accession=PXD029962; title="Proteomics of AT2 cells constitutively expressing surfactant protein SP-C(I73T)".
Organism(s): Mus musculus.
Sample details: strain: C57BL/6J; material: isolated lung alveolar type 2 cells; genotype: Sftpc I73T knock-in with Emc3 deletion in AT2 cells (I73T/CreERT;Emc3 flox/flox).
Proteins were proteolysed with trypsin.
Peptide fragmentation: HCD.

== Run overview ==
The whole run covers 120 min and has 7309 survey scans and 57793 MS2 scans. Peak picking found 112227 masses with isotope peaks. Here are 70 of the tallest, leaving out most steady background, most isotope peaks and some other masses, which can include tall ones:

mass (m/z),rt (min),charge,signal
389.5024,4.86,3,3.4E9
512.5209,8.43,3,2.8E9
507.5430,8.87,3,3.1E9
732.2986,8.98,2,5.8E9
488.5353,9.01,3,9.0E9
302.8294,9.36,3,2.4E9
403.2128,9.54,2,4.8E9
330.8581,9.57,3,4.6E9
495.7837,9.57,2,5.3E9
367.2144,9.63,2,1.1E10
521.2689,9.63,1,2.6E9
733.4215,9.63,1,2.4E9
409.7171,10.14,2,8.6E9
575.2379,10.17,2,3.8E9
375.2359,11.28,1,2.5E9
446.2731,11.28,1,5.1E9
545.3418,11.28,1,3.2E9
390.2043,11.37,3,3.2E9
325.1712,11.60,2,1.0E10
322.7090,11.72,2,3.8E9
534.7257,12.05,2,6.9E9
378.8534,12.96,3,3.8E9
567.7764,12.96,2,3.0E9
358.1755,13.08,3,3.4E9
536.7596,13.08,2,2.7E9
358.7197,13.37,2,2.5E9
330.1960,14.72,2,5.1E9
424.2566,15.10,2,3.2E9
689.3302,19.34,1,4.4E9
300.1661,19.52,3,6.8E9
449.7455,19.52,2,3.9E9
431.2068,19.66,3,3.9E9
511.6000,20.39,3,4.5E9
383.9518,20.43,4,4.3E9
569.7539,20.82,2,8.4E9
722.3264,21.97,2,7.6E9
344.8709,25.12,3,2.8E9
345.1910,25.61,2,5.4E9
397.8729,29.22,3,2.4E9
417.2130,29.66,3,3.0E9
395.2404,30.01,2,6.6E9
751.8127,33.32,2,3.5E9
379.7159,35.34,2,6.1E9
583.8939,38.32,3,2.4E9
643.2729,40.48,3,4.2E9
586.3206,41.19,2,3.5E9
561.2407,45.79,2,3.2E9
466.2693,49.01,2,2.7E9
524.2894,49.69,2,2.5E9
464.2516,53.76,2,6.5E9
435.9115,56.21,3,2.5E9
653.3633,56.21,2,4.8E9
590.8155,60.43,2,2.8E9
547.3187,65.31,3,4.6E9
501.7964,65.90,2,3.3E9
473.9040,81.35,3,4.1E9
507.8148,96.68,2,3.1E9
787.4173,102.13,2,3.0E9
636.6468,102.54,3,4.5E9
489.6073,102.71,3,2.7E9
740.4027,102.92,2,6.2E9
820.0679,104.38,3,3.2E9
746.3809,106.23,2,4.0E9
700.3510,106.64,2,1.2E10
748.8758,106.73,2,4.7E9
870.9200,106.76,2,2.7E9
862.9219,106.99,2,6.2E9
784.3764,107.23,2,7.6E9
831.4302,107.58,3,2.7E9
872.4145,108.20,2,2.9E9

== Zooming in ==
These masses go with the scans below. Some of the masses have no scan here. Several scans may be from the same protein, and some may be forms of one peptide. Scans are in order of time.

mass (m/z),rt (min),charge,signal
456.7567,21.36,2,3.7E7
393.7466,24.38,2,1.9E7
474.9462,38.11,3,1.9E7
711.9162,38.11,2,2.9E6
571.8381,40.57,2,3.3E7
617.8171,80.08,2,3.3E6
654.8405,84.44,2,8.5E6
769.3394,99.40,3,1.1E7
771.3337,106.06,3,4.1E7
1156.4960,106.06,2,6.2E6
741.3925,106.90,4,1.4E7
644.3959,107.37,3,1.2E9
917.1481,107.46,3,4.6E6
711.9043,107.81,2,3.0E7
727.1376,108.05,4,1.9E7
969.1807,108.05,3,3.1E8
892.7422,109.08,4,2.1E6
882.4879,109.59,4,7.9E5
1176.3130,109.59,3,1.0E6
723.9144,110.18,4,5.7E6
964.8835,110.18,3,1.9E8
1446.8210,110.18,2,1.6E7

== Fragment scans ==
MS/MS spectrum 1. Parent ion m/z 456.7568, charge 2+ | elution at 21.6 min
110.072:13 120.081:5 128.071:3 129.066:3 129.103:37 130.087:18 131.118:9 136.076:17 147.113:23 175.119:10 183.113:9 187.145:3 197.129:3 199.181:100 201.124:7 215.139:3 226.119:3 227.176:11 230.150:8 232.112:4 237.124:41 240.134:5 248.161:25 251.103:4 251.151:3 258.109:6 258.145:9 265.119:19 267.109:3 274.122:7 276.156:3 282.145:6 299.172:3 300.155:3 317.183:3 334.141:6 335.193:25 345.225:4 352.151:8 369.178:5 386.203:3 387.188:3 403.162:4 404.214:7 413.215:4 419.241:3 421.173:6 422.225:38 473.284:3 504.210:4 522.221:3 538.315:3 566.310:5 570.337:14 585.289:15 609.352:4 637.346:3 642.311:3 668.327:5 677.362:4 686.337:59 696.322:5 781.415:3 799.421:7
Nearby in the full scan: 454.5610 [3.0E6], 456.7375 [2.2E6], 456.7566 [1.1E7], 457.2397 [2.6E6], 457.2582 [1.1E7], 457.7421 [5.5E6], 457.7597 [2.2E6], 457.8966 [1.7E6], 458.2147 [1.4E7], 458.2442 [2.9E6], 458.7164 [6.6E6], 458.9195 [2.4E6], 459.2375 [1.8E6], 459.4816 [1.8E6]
Fragment annotation:
147.113 → y1+
248.161 → y2+
335.193 → y3+
422.225 → y4+
585.289 → y5+
686.337 → y6+
799.421 → y7+
227.176 → b2+
129.103 → y1-H2O+
130.087 → y1-NH3+
230.150 → y2-H2O+
317.183 → y3-H2O+
404.214 → y4-H2O+
668.327 → y6-H2O+
781.415 → y7-H2O+
199.181 → a2+
187.145 → internal IT-CO
197.129 → internal IT-H2O
215.139 → internal IT
237.124 → internal TY-CO
251.103 → internal YS
265.119 → internal TY
334.141 → internal TYS-H2O
352.151 → internal TYS
136.076 → imm Y
Hits:
- LITYSSTK, probability 99%
Protein: Carbonyl reductase [NADPH] 2 (Cbr2, P08074)

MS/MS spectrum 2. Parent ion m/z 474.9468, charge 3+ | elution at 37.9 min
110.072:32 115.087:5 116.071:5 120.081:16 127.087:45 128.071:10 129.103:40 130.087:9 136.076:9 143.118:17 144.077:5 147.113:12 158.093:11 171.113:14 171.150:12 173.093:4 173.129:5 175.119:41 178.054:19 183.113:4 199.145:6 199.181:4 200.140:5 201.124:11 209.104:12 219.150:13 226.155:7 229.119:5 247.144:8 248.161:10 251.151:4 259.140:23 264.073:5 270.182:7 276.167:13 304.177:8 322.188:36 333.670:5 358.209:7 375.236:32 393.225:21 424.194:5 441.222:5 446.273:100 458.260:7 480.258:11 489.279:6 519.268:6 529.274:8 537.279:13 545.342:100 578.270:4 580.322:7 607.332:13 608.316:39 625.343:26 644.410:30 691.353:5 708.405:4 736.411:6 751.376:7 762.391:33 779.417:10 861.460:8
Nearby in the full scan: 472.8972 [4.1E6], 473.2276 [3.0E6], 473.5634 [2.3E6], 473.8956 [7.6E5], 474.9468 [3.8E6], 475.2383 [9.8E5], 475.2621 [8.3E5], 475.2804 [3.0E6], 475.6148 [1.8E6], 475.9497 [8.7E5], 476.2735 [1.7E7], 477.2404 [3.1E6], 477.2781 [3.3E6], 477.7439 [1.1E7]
Fragment annotation:
175.119 → y1+
276.167 → y2+
375.236 → y3+
446.273 → y4+
545.342 → y5+
644.410 → y6+
322.188 → b3+
393.225 → b4+
480.258 → b5+
537.279 → b6+
608.316 → b7+
779.417 → b8+
489.279 → b10++
158.093 → y1-NH3+
259.140 → y2-NH3+
358.209 → y3-NH3+
304.177 → b3-H2O+
519.268 → b6-H2O+
762.391 → b8-NH3+
861.460 → b9-NH3+
580.322 → a7+
143.118 → internal VA-CO
171.113 → internal VA
171.150 → internal VV-CO
173.129 → internal VT-CO
183.113 → internal VT-H2O
199.145 → internal VV
201.124 → internal VT
209.104 → internal HA
251.151 → internal LH
270.182 → internal VVA
110.072 → imm H
Hits:
- ALHASGAK[Carbamyl]VVAVTR, probability 90%
Protein: Carbonyl reductase [NADPH] 2 (Cbr2, P08074)

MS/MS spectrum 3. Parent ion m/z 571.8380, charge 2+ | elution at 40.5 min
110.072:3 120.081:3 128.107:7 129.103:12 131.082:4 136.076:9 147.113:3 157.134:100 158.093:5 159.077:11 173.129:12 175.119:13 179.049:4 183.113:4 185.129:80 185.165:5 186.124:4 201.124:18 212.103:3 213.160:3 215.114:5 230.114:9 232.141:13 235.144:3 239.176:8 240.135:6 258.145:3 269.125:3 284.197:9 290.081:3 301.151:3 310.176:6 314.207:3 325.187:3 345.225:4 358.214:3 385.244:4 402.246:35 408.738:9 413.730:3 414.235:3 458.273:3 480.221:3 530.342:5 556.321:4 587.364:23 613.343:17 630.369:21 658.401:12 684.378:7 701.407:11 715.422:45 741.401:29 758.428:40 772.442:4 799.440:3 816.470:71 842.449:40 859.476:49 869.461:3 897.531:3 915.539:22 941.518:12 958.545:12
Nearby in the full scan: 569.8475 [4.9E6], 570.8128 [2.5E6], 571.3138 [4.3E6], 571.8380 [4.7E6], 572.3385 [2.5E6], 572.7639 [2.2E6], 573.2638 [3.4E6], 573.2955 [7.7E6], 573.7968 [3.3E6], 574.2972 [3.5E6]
Fragment annotation:
175.119 → y1+
232.141 → y2+
345.225 → y3+
402.246 → y4+
630.369 → y6+
701.407 → y7+
758.428 → y8+
859.476 → y9+
958.545 → y10+
185.129 → b2+
284.197 → b3+
385.244 → b4+
158.093 → y1-NH3+
215.114 → y2-NH3+
556.321 → y5-NH3+
613.343 → y6-NH3+
684.378 → y7-NH3+
741.401 → y8-NH3+
842.449 → y9-NH3+
941.518 → y10-NH3+
157.134 → a2+
131.082 → internal TG-CO
159.077 → internal TG
173.129 → internal VT-CO
183.113 → internal VT-H2O
185.165 → internal LV-CO
201.124 → internal VT
212.103 → internal TGA-H2O
213.160 → internal LV
230.114 → internal TGA
240.135 → internal VTG-H2O
258.145 → internal VTG
314.207 → internal LVT
Hits:
- ALVTGAGK[Carbamyl]GIGR, probability 80%
- [Carbamyl]-ALVTGAGKGIGR, probability 5%
Protein: Carbonyl reductase [NADPH] 2 (Cbr2, P08074) (or a close relative)

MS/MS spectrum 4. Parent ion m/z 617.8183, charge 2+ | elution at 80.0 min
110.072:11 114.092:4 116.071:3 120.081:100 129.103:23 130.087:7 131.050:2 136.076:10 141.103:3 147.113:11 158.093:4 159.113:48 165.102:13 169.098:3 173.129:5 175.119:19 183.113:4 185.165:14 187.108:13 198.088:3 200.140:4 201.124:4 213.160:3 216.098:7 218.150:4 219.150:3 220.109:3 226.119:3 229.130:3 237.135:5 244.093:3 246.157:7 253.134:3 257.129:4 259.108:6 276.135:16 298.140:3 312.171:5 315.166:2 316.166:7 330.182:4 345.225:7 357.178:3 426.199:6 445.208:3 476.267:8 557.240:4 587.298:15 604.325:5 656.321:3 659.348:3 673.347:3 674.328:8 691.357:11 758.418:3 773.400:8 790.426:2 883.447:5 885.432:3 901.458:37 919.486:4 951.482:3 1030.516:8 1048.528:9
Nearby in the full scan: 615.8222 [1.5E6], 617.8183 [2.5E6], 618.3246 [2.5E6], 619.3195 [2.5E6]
Fragment annotation:
175.119 → y1+
246.157 → y2+
345.225 → y3+
476.267 → y4+
604.325 → y5+
691.357 → y6+
790.426 → y7+
901.458 → y8+
1048.528 → y9+
187.108 → b2+
445.208 → b4+
158.093 → y1-NH3+
229.130 → y2-NH3+
587.298 → y5-NH3+
673.347 → y6-H2O+
674.328 → y6-NH3+
773.400 → y7-NH3+
883.447 → y8-H2O+
1030.516 → y9-H2O+
169.098 → b2-H2O+
316.166 → b3-H2O+
159.113 → a2+
198.088 → internal SQ-H2O
216.098 → internal SQ
259.108 → internal FQ[Ammonia-loss]
298.140 → internal Q[Ammonia-loss]VS
315.166 → internal VSQ
426.199 → internal Q[Ammonia-loss]VSQ
120.081 → imm F
Hits:
- SVFQ[Ammonia-loss]VSQMVAR, probability 75%
Protein: Carbonyl reductase [NADPH] 2 (Cbr2, P08074), if the peptide is right

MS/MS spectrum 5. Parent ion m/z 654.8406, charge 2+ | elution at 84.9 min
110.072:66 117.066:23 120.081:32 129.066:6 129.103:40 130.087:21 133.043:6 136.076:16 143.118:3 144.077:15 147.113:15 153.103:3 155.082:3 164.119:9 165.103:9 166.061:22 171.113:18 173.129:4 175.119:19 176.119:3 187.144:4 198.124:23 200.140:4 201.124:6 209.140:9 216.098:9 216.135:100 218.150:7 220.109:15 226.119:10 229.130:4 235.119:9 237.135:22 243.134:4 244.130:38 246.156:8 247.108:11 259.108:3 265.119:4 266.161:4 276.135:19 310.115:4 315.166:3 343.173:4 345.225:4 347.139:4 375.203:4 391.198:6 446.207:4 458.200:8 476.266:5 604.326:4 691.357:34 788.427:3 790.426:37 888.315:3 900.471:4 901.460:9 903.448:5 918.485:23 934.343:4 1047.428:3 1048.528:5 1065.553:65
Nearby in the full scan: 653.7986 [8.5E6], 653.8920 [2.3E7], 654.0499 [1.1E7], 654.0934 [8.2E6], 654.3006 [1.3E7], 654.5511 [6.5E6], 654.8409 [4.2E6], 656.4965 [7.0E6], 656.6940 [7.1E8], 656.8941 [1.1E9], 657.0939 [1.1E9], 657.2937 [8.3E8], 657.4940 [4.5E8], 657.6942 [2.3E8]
Fragment annotation:
175.119 → y1+
246.156 → y2+
345.225 → y3+
476.266 → y4+
604.326 → y5+
691.357 → y6+
790.426 → y7+
918.485 → y8+
1065.553 → y9+
244.130 → b2+
391.198 → b3+
229.130 → y2-NH3+
900.471 → y8-H2O+
901.460 → y8-NH3+
1048.528 → y9-NH3+
226.119 → b2-H2O+
117.066 → a1+
216.135 → a2+
143.118 → internal VA-CO
171.113 → internal VA
216.098 → internal SQ
276.135 → internal FQ
315.166 → internal QVS
347.139 → internal SQM
375.203 → internal VFQ
446.207 → internal VSQM
120.081 → imm F
Hits:
- [Carbamidomethyl]-SVFQVSQMVAR, probability 65%
Protein: Carbonyl reductase [NADPH] 2 (Cbr2, P08074), if the peptide is right

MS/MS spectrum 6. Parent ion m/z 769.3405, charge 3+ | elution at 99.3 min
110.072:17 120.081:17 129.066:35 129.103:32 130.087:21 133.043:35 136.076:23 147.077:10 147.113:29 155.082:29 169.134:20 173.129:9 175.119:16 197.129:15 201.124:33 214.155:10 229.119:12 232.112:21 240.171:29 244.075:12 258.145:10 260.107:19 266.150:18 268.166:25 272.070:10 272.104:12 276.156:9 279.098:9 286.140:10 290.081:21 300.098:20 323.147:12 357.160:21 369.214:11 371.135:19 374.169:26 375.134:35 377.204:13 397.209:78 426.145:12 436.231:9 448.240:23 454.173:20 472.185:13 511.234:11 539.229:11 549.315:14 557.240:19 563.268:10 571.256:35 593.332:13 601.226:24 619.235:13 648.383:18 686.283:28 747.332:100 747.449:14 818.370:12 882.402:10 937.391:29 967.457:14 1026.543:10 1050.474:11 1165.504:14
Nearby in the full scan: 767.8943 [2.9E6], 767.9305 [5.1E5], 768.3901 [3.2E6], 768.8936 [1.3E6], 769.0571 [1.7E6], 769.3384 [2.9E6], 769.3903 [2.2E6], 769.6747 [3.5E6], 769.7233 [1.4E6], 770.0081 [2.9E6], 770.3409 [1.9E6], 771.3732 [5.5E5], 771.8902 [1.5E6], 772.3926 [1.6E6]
Fragment annotation:
147.113 → y1+
276.156 → y2+
377.204 → y3+
448.240 → y4+
563.268 → y5+
937.391 → y8+
1050.474 → y9+
1165.504 → y10+
290.081 → b2+
557.240 → b5+
686.283 → b6+
882.402 → b8+
129.103 → y1-H2O+
130.087 → y1-NH3+
258.145 → y2-H2O+
747.332 → y6-H2O+
374.169 → y6-H2O++
272.070 → b2-H2O+
426.145 → b4-H2O+
539.229 → b5-H2O+
268.166 → internal PGI
286.140 → internal DLG
357.160 → internal PVC[Carbamidomethyl]
375.134 → internal C[Carbamidomethyl]VD
397.209 → internal PGIE
571.256 → internal PVC[Carbamidomethyl]VD
593.332 → internal PGIEPV
133.043 → imm C(cam)
Hits:
- EC[Carbamidomethyl]PGIEPVC[Carbamidomethyl]VDLGDW[Oxidation]DATEK, probability 70%
Protein: Carbonyl reductase [NADPH] 2 (Cbr2, P08074), if the peptide is right

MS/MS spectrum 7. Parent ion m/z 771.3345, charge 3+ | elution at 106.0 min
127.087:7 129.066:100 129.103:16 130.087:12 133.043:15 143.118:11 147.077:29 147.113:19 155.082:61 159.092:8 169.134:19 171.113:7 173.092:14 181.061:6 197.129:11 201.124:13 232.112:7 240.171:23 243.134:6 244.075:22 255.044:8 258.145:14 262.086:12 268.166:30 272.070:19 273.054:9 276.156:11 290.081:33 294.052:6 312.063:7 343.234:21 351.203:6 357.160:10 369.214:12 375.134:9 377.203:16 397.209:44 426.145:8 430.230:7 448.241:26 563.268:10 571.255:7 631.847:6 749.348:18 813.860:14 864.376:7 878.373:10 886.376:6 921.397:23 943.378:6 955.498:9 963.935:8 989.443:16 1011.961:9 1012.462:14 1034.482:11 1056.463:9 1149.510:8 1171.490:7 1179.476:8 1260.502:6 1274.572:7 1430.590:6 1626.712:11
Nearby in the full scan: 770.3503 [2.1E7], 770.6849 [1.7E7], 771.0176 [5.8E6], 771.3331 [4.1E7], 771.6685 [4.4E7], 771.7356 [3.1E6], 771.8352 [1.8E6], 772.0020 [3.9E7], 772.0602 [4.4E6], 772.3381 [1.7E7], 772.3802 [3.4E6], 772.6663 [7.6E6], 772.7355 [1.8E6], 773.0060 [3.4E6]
Fragment annotation:
147.113 → y1+
276.156 → y2+
377.203 → y3+
448.241 → y4+
563.268 → y5+
749.348 → y6+
864.376 → y7+
921.397 → y8+
1034.482 → y9+
1171.490 → y10+
1430.590 → y12+
1626.712 → y14+
813.860 → y14++
878.373 → y15++
1011.961 → y18++
290.081 → b2+
129.103 → y1-H2O+
130.087 → y1-NH3+
258.145 → y2-H2O+
430.230 → y4-H2O+
272.070 → b2-H2O+
426.145 → b4-H2O+
1260.502 → b11-H2O+
262.086 → a2+
268.166 → internal PGI
357.160 → internal PVC[Carbamidomethyl]
397.209 → internal PGIE
133.043 → imm C(cam)
159.092 → imm W
1012.462 → y18++ isotope
Hits:
- EC[Carbamidomethyl]PGIEPVC[Carbamidomethyl]VDLGDWDATEK with a sodium ion in place of a proton (+21.982 Da); the site is not settled, probability 90%
Protein: Carbonyl reductase [NADPH] 2 (Cbr2, P08074)

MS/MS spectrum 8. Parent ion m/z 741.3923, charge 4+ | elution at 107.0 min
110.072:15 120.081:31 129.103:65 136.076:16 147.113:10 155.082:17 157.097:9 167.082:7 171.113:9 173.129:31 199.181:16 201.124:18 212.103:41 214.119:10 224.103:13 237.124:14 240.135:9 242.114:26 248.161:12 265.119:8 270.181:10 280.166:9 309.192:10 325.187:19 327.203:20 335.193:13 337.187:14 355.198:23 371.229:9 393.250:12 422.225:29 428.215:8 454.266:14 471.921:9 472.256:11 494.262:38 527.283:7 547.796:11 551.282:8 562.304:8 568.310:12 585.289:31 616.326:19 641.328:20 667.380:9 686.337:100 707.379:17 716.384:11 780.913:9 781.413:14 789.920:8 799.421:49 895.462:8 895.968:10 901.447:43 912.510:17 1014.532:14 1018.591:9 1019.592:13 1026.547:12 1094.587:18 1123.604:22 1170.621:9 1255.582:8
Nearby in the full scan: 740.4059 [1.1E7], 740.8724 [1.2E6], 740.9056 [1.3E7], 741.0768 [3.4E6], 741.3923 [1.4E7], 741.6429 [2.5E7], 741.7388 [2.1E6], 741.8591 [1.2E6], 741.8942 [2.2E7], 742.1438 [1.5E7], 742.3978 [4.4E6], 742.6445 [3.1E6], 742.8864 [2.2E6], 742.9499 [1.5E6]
Compared with scan 1, the neutral mass is about 2050.04 Da heavier. Recurring here: that scan's y1+, y2+, y3+, y4+, y5+, y6+ and y7+.
Fragment annotation:
147.113 → y1+
248.161 → y2+
335.193 → y3+
422.225 → y4+
585.289 → y5+
686.337 → y6+
799.421 → y7+
912.510 → y8+
1026.547 → y9+
1123.604 → y10+
562.304 → y10++
214.119 → b2+
568.310 → b6+
667.380 → b7+
129.103 → y1-H2O+
224.103 → internal PGS-H2O
242.114 → internal PGS
325.187 → internal PNL
327.203 → internal IVN
355.198 → internal PGSI
454.266 → internal PGSIV
472.256 → internal FPNL
110.072 → imm H
120.081 → imm F
136.076 → imm Y
Hits:
- [Carbamidomethyl]-GVPGSIVNVSSMVAHVTFPNLITYSSTK, probability 65%
Protein: Carbonyl reductase [NADPH] 2 (Cbr2, P08074), if the peptide is right

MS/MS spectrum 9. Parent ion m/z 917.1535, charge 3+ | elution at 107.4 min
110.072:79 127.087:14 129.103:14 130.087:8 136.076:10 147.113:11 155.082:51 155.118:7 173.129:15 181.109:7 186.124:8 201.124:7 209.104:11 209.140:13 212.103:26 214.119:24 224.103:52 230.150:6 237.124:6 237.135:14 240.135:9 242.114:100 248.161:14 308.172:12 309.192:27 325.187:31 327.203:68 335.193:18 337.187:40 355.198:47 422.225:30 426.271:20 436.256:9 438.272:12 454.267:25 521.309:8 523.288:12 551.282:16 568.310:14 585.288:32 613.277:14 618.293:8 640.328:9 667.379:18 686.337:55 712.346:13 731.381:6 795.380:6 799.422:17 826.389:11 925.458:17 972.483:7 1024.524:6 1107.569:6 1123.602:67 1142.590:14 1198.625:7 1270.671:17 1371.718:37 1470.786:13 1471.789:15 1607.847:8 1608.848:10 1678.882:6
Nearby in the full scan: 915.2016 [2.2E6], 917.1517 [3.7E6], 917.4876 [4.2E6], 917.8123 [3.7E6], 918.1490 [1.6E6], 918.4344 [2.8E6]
Relative to scan 1, this peptide measures about 1836.94 Da heavier. The peaks in common include that scan's y1+, y2+, y3+, y4+, y5+, y6+ and y7+.
Fragment annotation:
147.113 → y1+
248.161 → y2+
335.193 → y3+
422.225 → y4+
585.288 → y5+
686.337 → y6+
799.422 → y7+
1123.602 → y10+
1270.671 → y11+
1371.718 → y12+
1470.786 → y13+
1607.847 → y14+
1678.882 → y15+
155.082 → b2+
242.114 → b3+
355.198 → b4+
454.267 → b5+
568.310 → b6+
667.379 → b7+
972.483 → b10+
1142.590 → b12+
640.328 → b13++
129.103 → y1-H2O+
130.087 → y1-NH3+
230.150 → y2-H2O+
224.103 → b3-H2O+
337.187 → b4-H2O+
436.256 → b5-H2O+
551.282 → b6-NH3+
731.381 → b15-H2O++
127.087 → a2+
214.119 → a3+
327.203 → a4+
426.271 → a5+
173.129 → internal SI-CO
181.109 → internal AH-CO
201.124 → internal SI
209.104 → internal AH
209.140 → internal HV-CO
212.103 → internal PN
237.135 → internal HV
308.172 → internal VAH
325.187 → internal PNL
438.272 → internal PNLI
110.072 → imm H
136.076 → imm Y
1471.789 → y13+ isotope
1608.848 → y14+ isotope
Hits:
- PGSIVNVSSMVAHVTFPNLITYSSTK, probability 99%
Protein: Carbonyl reductase [NADPH] 2 (Cbr2, P08074)

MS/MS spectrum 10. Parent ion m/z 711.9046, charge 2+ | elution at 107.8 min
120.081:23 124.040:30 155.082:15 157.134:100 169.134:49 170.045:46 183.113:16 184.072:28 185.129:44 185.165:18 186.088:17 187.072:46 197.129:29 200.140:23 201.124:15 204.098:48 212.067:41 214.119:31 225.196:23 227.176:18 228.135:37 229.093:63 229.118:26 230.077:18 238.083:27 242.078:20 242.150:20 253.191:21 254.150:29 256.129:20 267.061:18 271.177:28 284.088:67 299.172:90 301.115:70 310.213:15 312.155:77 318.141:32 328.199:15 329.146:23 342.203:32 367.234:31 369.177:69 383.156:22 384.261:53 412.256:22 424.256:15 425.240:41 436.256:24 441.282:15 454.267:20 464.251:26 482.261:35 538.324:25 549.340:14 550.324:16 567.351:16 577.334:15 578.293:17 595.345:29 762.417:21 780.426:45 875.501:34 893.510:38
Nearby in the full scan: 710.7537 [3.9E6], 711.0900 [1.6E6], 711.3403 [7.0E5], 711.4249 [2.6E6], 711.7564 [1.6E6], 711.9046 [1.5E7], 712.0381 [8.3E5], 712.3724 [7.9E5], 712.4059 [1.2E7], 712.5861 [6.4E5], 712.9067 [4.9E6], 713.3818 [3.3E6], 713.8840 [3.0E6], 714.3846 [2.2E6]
Fragment annotation:
204.098 → y2+
318.141 → y3+
185.129 → b2+
242.150 → b3+
299.172 → b4+
412.256 → b5+
780.426 → b9+
893.510 → b10+
186.088 → y2-H2O+
187.072 → y2-NH3+
301.115 → y3-NH3+
762.417 → b9-H2O+
875.501 → b10-H2O+
157.134 → a2+
271.177 → a4+
384.261 → a5+
228.135 → internal LGG
254.150 → internal GPV
312.155 → internal PVD
342.203 → internal DLL
367.234 → internal IGPV
369.177 → internal GPVD
425.240 → internal PVDL
538.324 → internal PVDLL
Hits:
- ALGGIGPVDLLVNNA, probability 99%
Protein: Carbonyl reductase [NADPH] 2 (Cbr2, P08074)

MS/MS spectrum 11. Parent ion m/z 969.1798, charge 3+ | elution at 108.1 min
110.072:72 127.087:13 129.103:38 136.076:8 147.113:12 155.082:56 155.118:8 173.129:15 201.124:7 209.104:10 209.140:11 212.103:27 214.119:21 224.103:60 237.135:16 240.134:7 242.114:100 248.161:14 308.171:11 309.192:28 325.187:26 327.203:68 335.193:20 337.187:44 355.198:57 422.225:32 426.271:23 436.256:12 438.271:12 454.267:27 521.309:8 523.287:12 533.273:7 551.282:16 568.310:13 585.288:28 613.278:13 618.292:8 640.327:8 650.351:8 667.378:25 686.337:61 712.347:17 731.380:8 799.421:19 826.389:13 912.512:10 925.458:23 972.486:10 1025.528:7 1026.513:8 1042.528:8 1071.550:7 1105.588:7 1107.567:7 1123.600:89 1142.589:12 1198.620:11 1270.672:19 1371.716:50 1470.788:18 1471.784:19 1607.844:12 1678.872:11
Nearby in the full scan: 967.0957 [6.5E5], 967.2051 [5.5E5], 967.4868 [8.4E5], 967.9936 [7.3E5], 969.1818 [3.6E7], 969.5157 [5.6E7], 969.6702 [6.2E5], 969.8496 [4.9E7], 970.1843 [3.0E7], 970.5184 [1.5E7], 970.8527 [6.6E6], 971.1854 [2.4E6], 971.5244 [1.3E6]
Relative to scan 9, this peptide measures about 156.08 Da heavier. The peaks in common include that scan's y6+, y7+, y10+, y11+, y12+, y13+, y14+ and y15+.
Fragment annotation:
147.113 → y1+
248.161 → y2+
335.193 → y3+
422.225 → y4+
585.288 → y5+
686.337 → y6+
799.421 → y7+
912.512 → y8+
1123.600 → y10+
1270.672 → y11+
1371.716 → y12+
1470.788 → y13+
1607.844 → y14+
1678.872 → y15+
1105.588 → y10-H2O+
129.103 → a2+
224.103 → internal PGS-H2O
242.114 → internal PGS
308.171 → internal VAH
325.187 → internal PNL
327.203 → internal IVN
355.198 → internal PGSI
426.271 → internal IVNV
438.271 → internal PNLI
454.267 → internal PGSIV
568.310 → internal PGSIVN
110.072 → imm H
136.076 → imm Y
1471.784 → y13+ isotope
Hits:
- GVPGSIVNVSSMVAHVTFPNLITYSSTK, probability 98%
Protein: Carbonyl reductase [NADPH] 2 (Cbr2, P08074)

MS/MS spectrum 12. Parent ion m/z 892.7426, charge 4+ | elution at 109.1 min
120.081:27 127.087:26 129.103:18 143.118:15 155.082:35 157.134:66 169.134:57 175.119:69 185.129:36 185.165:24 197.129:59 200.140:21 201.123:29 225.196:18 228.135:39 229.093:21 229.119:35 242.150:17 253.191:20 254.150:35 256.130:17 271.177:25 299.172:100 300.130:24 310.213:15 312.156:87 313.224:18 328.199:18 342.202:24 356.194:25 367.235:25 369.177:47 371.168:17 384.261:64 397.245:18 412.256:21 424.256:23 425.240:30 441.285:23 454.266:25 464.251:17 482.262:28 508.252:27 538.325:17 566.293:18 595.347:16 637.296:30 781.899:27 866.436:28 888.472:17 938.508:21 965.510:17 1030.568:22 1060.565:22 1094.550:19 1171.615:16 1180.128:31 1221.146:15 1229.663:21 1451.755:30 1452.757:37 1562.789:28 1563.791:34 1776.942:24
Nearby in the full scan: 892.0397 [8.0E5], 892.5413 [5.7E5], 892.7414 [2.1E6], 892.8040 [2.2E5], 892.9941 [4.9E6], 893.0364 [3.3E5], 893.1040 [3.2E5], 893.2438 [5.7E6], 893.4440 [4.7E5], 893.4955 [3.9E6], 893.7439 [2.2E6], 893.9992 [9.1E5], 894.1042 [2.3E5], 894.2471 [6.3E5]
Fragment annotation: nothing assigned
Hits: unknown

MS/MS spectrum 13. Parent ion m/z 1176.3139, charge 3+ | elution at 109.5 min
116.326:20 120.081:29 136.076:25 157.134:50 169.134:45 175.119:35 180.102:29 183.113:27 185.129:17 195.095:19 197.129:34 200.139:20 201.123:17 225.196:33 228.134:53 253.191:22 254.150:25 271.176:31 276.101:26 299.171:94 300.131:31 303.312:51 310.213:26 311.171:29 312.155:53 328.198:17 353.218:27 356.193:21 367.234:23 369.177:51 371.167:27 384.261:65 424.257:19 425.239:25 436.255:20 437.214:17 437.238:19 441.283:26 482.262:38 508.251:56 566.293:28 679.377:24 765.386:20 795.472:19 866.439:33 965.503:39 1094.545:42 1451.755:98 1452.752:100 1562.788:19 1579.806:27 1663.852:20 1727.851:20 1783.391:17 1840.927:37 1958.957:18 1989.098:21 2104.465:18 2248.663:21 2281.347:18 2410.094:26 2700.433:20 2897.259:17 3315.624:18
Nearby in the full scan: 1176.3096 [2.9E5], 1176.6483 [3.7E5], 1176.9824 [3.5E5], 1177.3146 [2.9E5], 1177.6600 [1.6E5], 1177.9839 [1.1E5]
Fragment annotation:
175.119 → y1+
437.214 → y3+
508.251 → y4+
765.386 → y6+
866.439 → y7+
965.503 → y8+
1094.545 → y9+
1451.755 → y12+
1579.806 → y13+
185.129 → b2+
299.171 → b4+
1562.788 → y13-NH3+
157.134 → a2+
271.176 → a4+
228.134 → internal LGG
254.150 → internal GPV
300.131 → internal NNA
312.155 → internal PVD
367.234 → internal IGPV
369.177 → internal GPVD
371.167 → internal NNAA
425.239 → internal PVDL
120.081 → imm F
1452.752 → y12+ isotope
Hits:
- ALGGIGPVDLLVNNAALVIM[Oxidation]QPFLEVTKEAFDR, probability 90%
Protein: Carbonyl reductase [NADPH] 2 (Cbr2, P08074)

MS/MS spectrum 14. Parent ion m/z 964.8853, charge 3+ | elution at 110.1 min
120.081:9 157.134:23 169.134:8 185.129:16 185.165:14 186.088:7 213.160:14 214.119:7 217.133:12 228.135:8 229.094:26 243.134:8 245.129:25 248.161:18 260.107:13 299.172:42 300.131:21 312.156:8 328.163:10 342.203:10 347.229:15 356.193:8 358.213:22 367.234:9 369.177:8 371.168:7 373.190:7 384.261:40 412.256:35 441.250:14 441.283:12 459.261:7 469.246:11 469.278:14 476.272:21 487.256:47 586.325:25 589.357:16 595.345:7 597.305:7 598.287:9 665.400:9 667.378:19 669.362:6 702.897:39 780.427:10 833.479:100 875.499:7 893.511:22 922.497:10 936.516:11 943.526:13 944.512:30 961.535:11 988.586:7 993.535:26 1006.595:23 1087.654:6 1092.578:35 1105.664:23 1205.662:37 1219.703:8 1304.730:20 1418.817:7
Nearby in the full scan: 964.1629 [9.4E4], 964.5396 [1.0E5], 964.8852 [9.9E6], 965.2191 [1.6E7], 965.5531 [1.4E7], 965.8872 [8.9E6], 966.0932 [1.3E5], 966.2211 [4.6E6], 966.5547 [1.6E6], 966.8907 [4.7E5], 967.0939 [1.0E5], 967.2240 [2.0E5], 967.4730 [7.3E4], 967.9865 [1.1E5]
Relative to scan 10, the neutral mass is about 1469.84 Da heavier. Recurring here: scan 10's b2+, b4+, b5+, b9+ and b10+.
Fragment annotation:
248.161 → y2+
347.229 → y3+
476.272 → y4+
589.357 → y5+
833.479 → y7+
961.535 → y8+
1092.578 → y9+
1205.662 → y10+
1304.730 → y11+
185.129 → b2+
299.172 → b4+
412.256 → b5+
469.278 → b6+
665.400 → b8+
780.427 → b9+
893.511 → b10+
1006.595 → b11+
1105.664 → b12+
1219.703 → b13+
943.526 → y8-H2O+
944.512 → y8-NH3+
875.499 → b10-H2O+
988.586 → b11-H2O+
1087.654 → b12-H2O+
157.134 → a2+
384.261 → a5+
441.283 → a6+
185.165 → internal LV-CO
186.088 → internal NA
213.160 → internal LV
214.119 → internal VN
217.133 → internal PF-CO
228.135 → internal LGG
229.094 → internal NN
243.134 → internal LE
245.129 → internal PF
260.107 → internal MQ
300.131 → internal NNA
312.156 → internal PVD
328.163 → internal VNN
342.203 → internal DLL
358.213 → internal PFL
367.234 → internal IGPV
369.177 → internal GPVD
371.168 → internal NNAA
373.190 → internal IMQ
441.250 → internal LVNN
487.256 → internal PFLE
586.325 → internal PFLEV
120.081 → imm F
Hits:
- ALGGIGPVDLLVNNAALVIMQPFLEVTK, probability 99%
Protein: Carbonyl reductase [NADPH] 2 (Cbr2, P08074)

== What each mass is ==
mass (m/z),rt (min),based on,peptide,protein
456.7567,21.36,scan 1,LITYSSTK,Cbr2
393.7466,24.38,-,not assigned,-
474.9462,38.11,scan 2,ALHASGAK[Carbamyl]VVAVTR,Cbr2
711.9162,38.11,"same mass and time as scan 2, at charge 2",ALHASGAK[Carbamyl]VVAVTR,Cbr2
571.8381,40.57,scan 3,ALVTGAGK[Carbamyl]GIGR (site uncertain),Cbr2 (or a close relative)
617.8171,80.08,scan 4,SVFQ[Ammonia-loss]VSQMVAR (uncertain),"Cbr2, if the peptide is right"
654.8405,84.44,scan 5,[Carbamidomethyl]-SVFQVSQMVAR (uncertain),"Cbr2, if the peptide is right"
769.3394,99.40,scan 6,EC[Carbamidomethyl]PGIEPVC[Carbamidomethyl]VDLGDW[Oxidation]DATEK (uncertain),"Cbr2, if the peptide is right"
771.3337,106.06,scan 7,"EC[Carbamidomethyl]PGIEPVC[Carbamidomethyl]VDLGDWDATEK, carrying a sodium ion in place of a proton (+21.982 Da) at an undetermined site",Cbr2
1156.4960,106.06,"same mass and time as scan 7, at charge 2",EC[Carbamidomethyl]PGIEPVC[Carbamidomethyl]VDLGDWDATEK with a sodium ion in place of a proton (+21.982 Da) (unlocalised),Cbr2
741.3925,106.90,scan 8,[Carbamidomethyl]-GVPGSIVNVSSMVAHVTFPNLITYSSTK (uncertain),"Cbr2, if the peptide is right"
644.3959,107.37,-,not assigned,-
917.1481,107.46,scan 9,PGSIVNVSSMVAHVTFPNLITYSSTK,Cbr2
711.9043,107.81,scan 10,ALGGIGPVDLLVNNA,Cbr2
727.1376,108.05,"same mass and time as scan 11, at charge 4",GVPGSIVNVSSMVAHVTFPNLITYSSTK,Cbr2
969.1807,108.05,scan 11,GVPGSIVNVSSMVAHVTFPNLITYSSTK,Cbr2
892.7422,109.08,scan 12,not assigned,-
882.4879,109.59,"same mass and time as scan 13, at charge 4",ALGGIGPVDLLVNNAALVIM[Oxidation]QPFLEVTKEAFDR,Cbr2
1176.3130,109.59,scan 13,ALGGIGPVDLLVNNAALVIM[Oxidation]QPFLEVTKEAFDR,Cbr2
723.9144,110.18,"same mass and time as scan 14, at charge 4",ALGGIGPVDLLVNNAALVIMQPFLEVTK,Cbr2
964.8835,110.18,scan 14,ALGGIGPVDLLVNNAALVIMQPFLEVTK,Cbr2
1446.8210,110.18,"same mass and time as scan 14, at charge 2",ALGGIGPVDLLVNNAALVIMQPFLEVTK,Cbr2

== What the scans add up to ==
- Scans 1, 2, 3, 7, 9, 10, 11, 13 and 14: 9 peptides of Carbonyl reductase [NADPH] 2 (Cbr2, P08074). These scans cover residues 10-21, 26-39, 50-102 and 126-153 of its 244 residues. 1 of the peptides could also come from a close relative. Scans 4, 5, 6 and 8 may belong here too.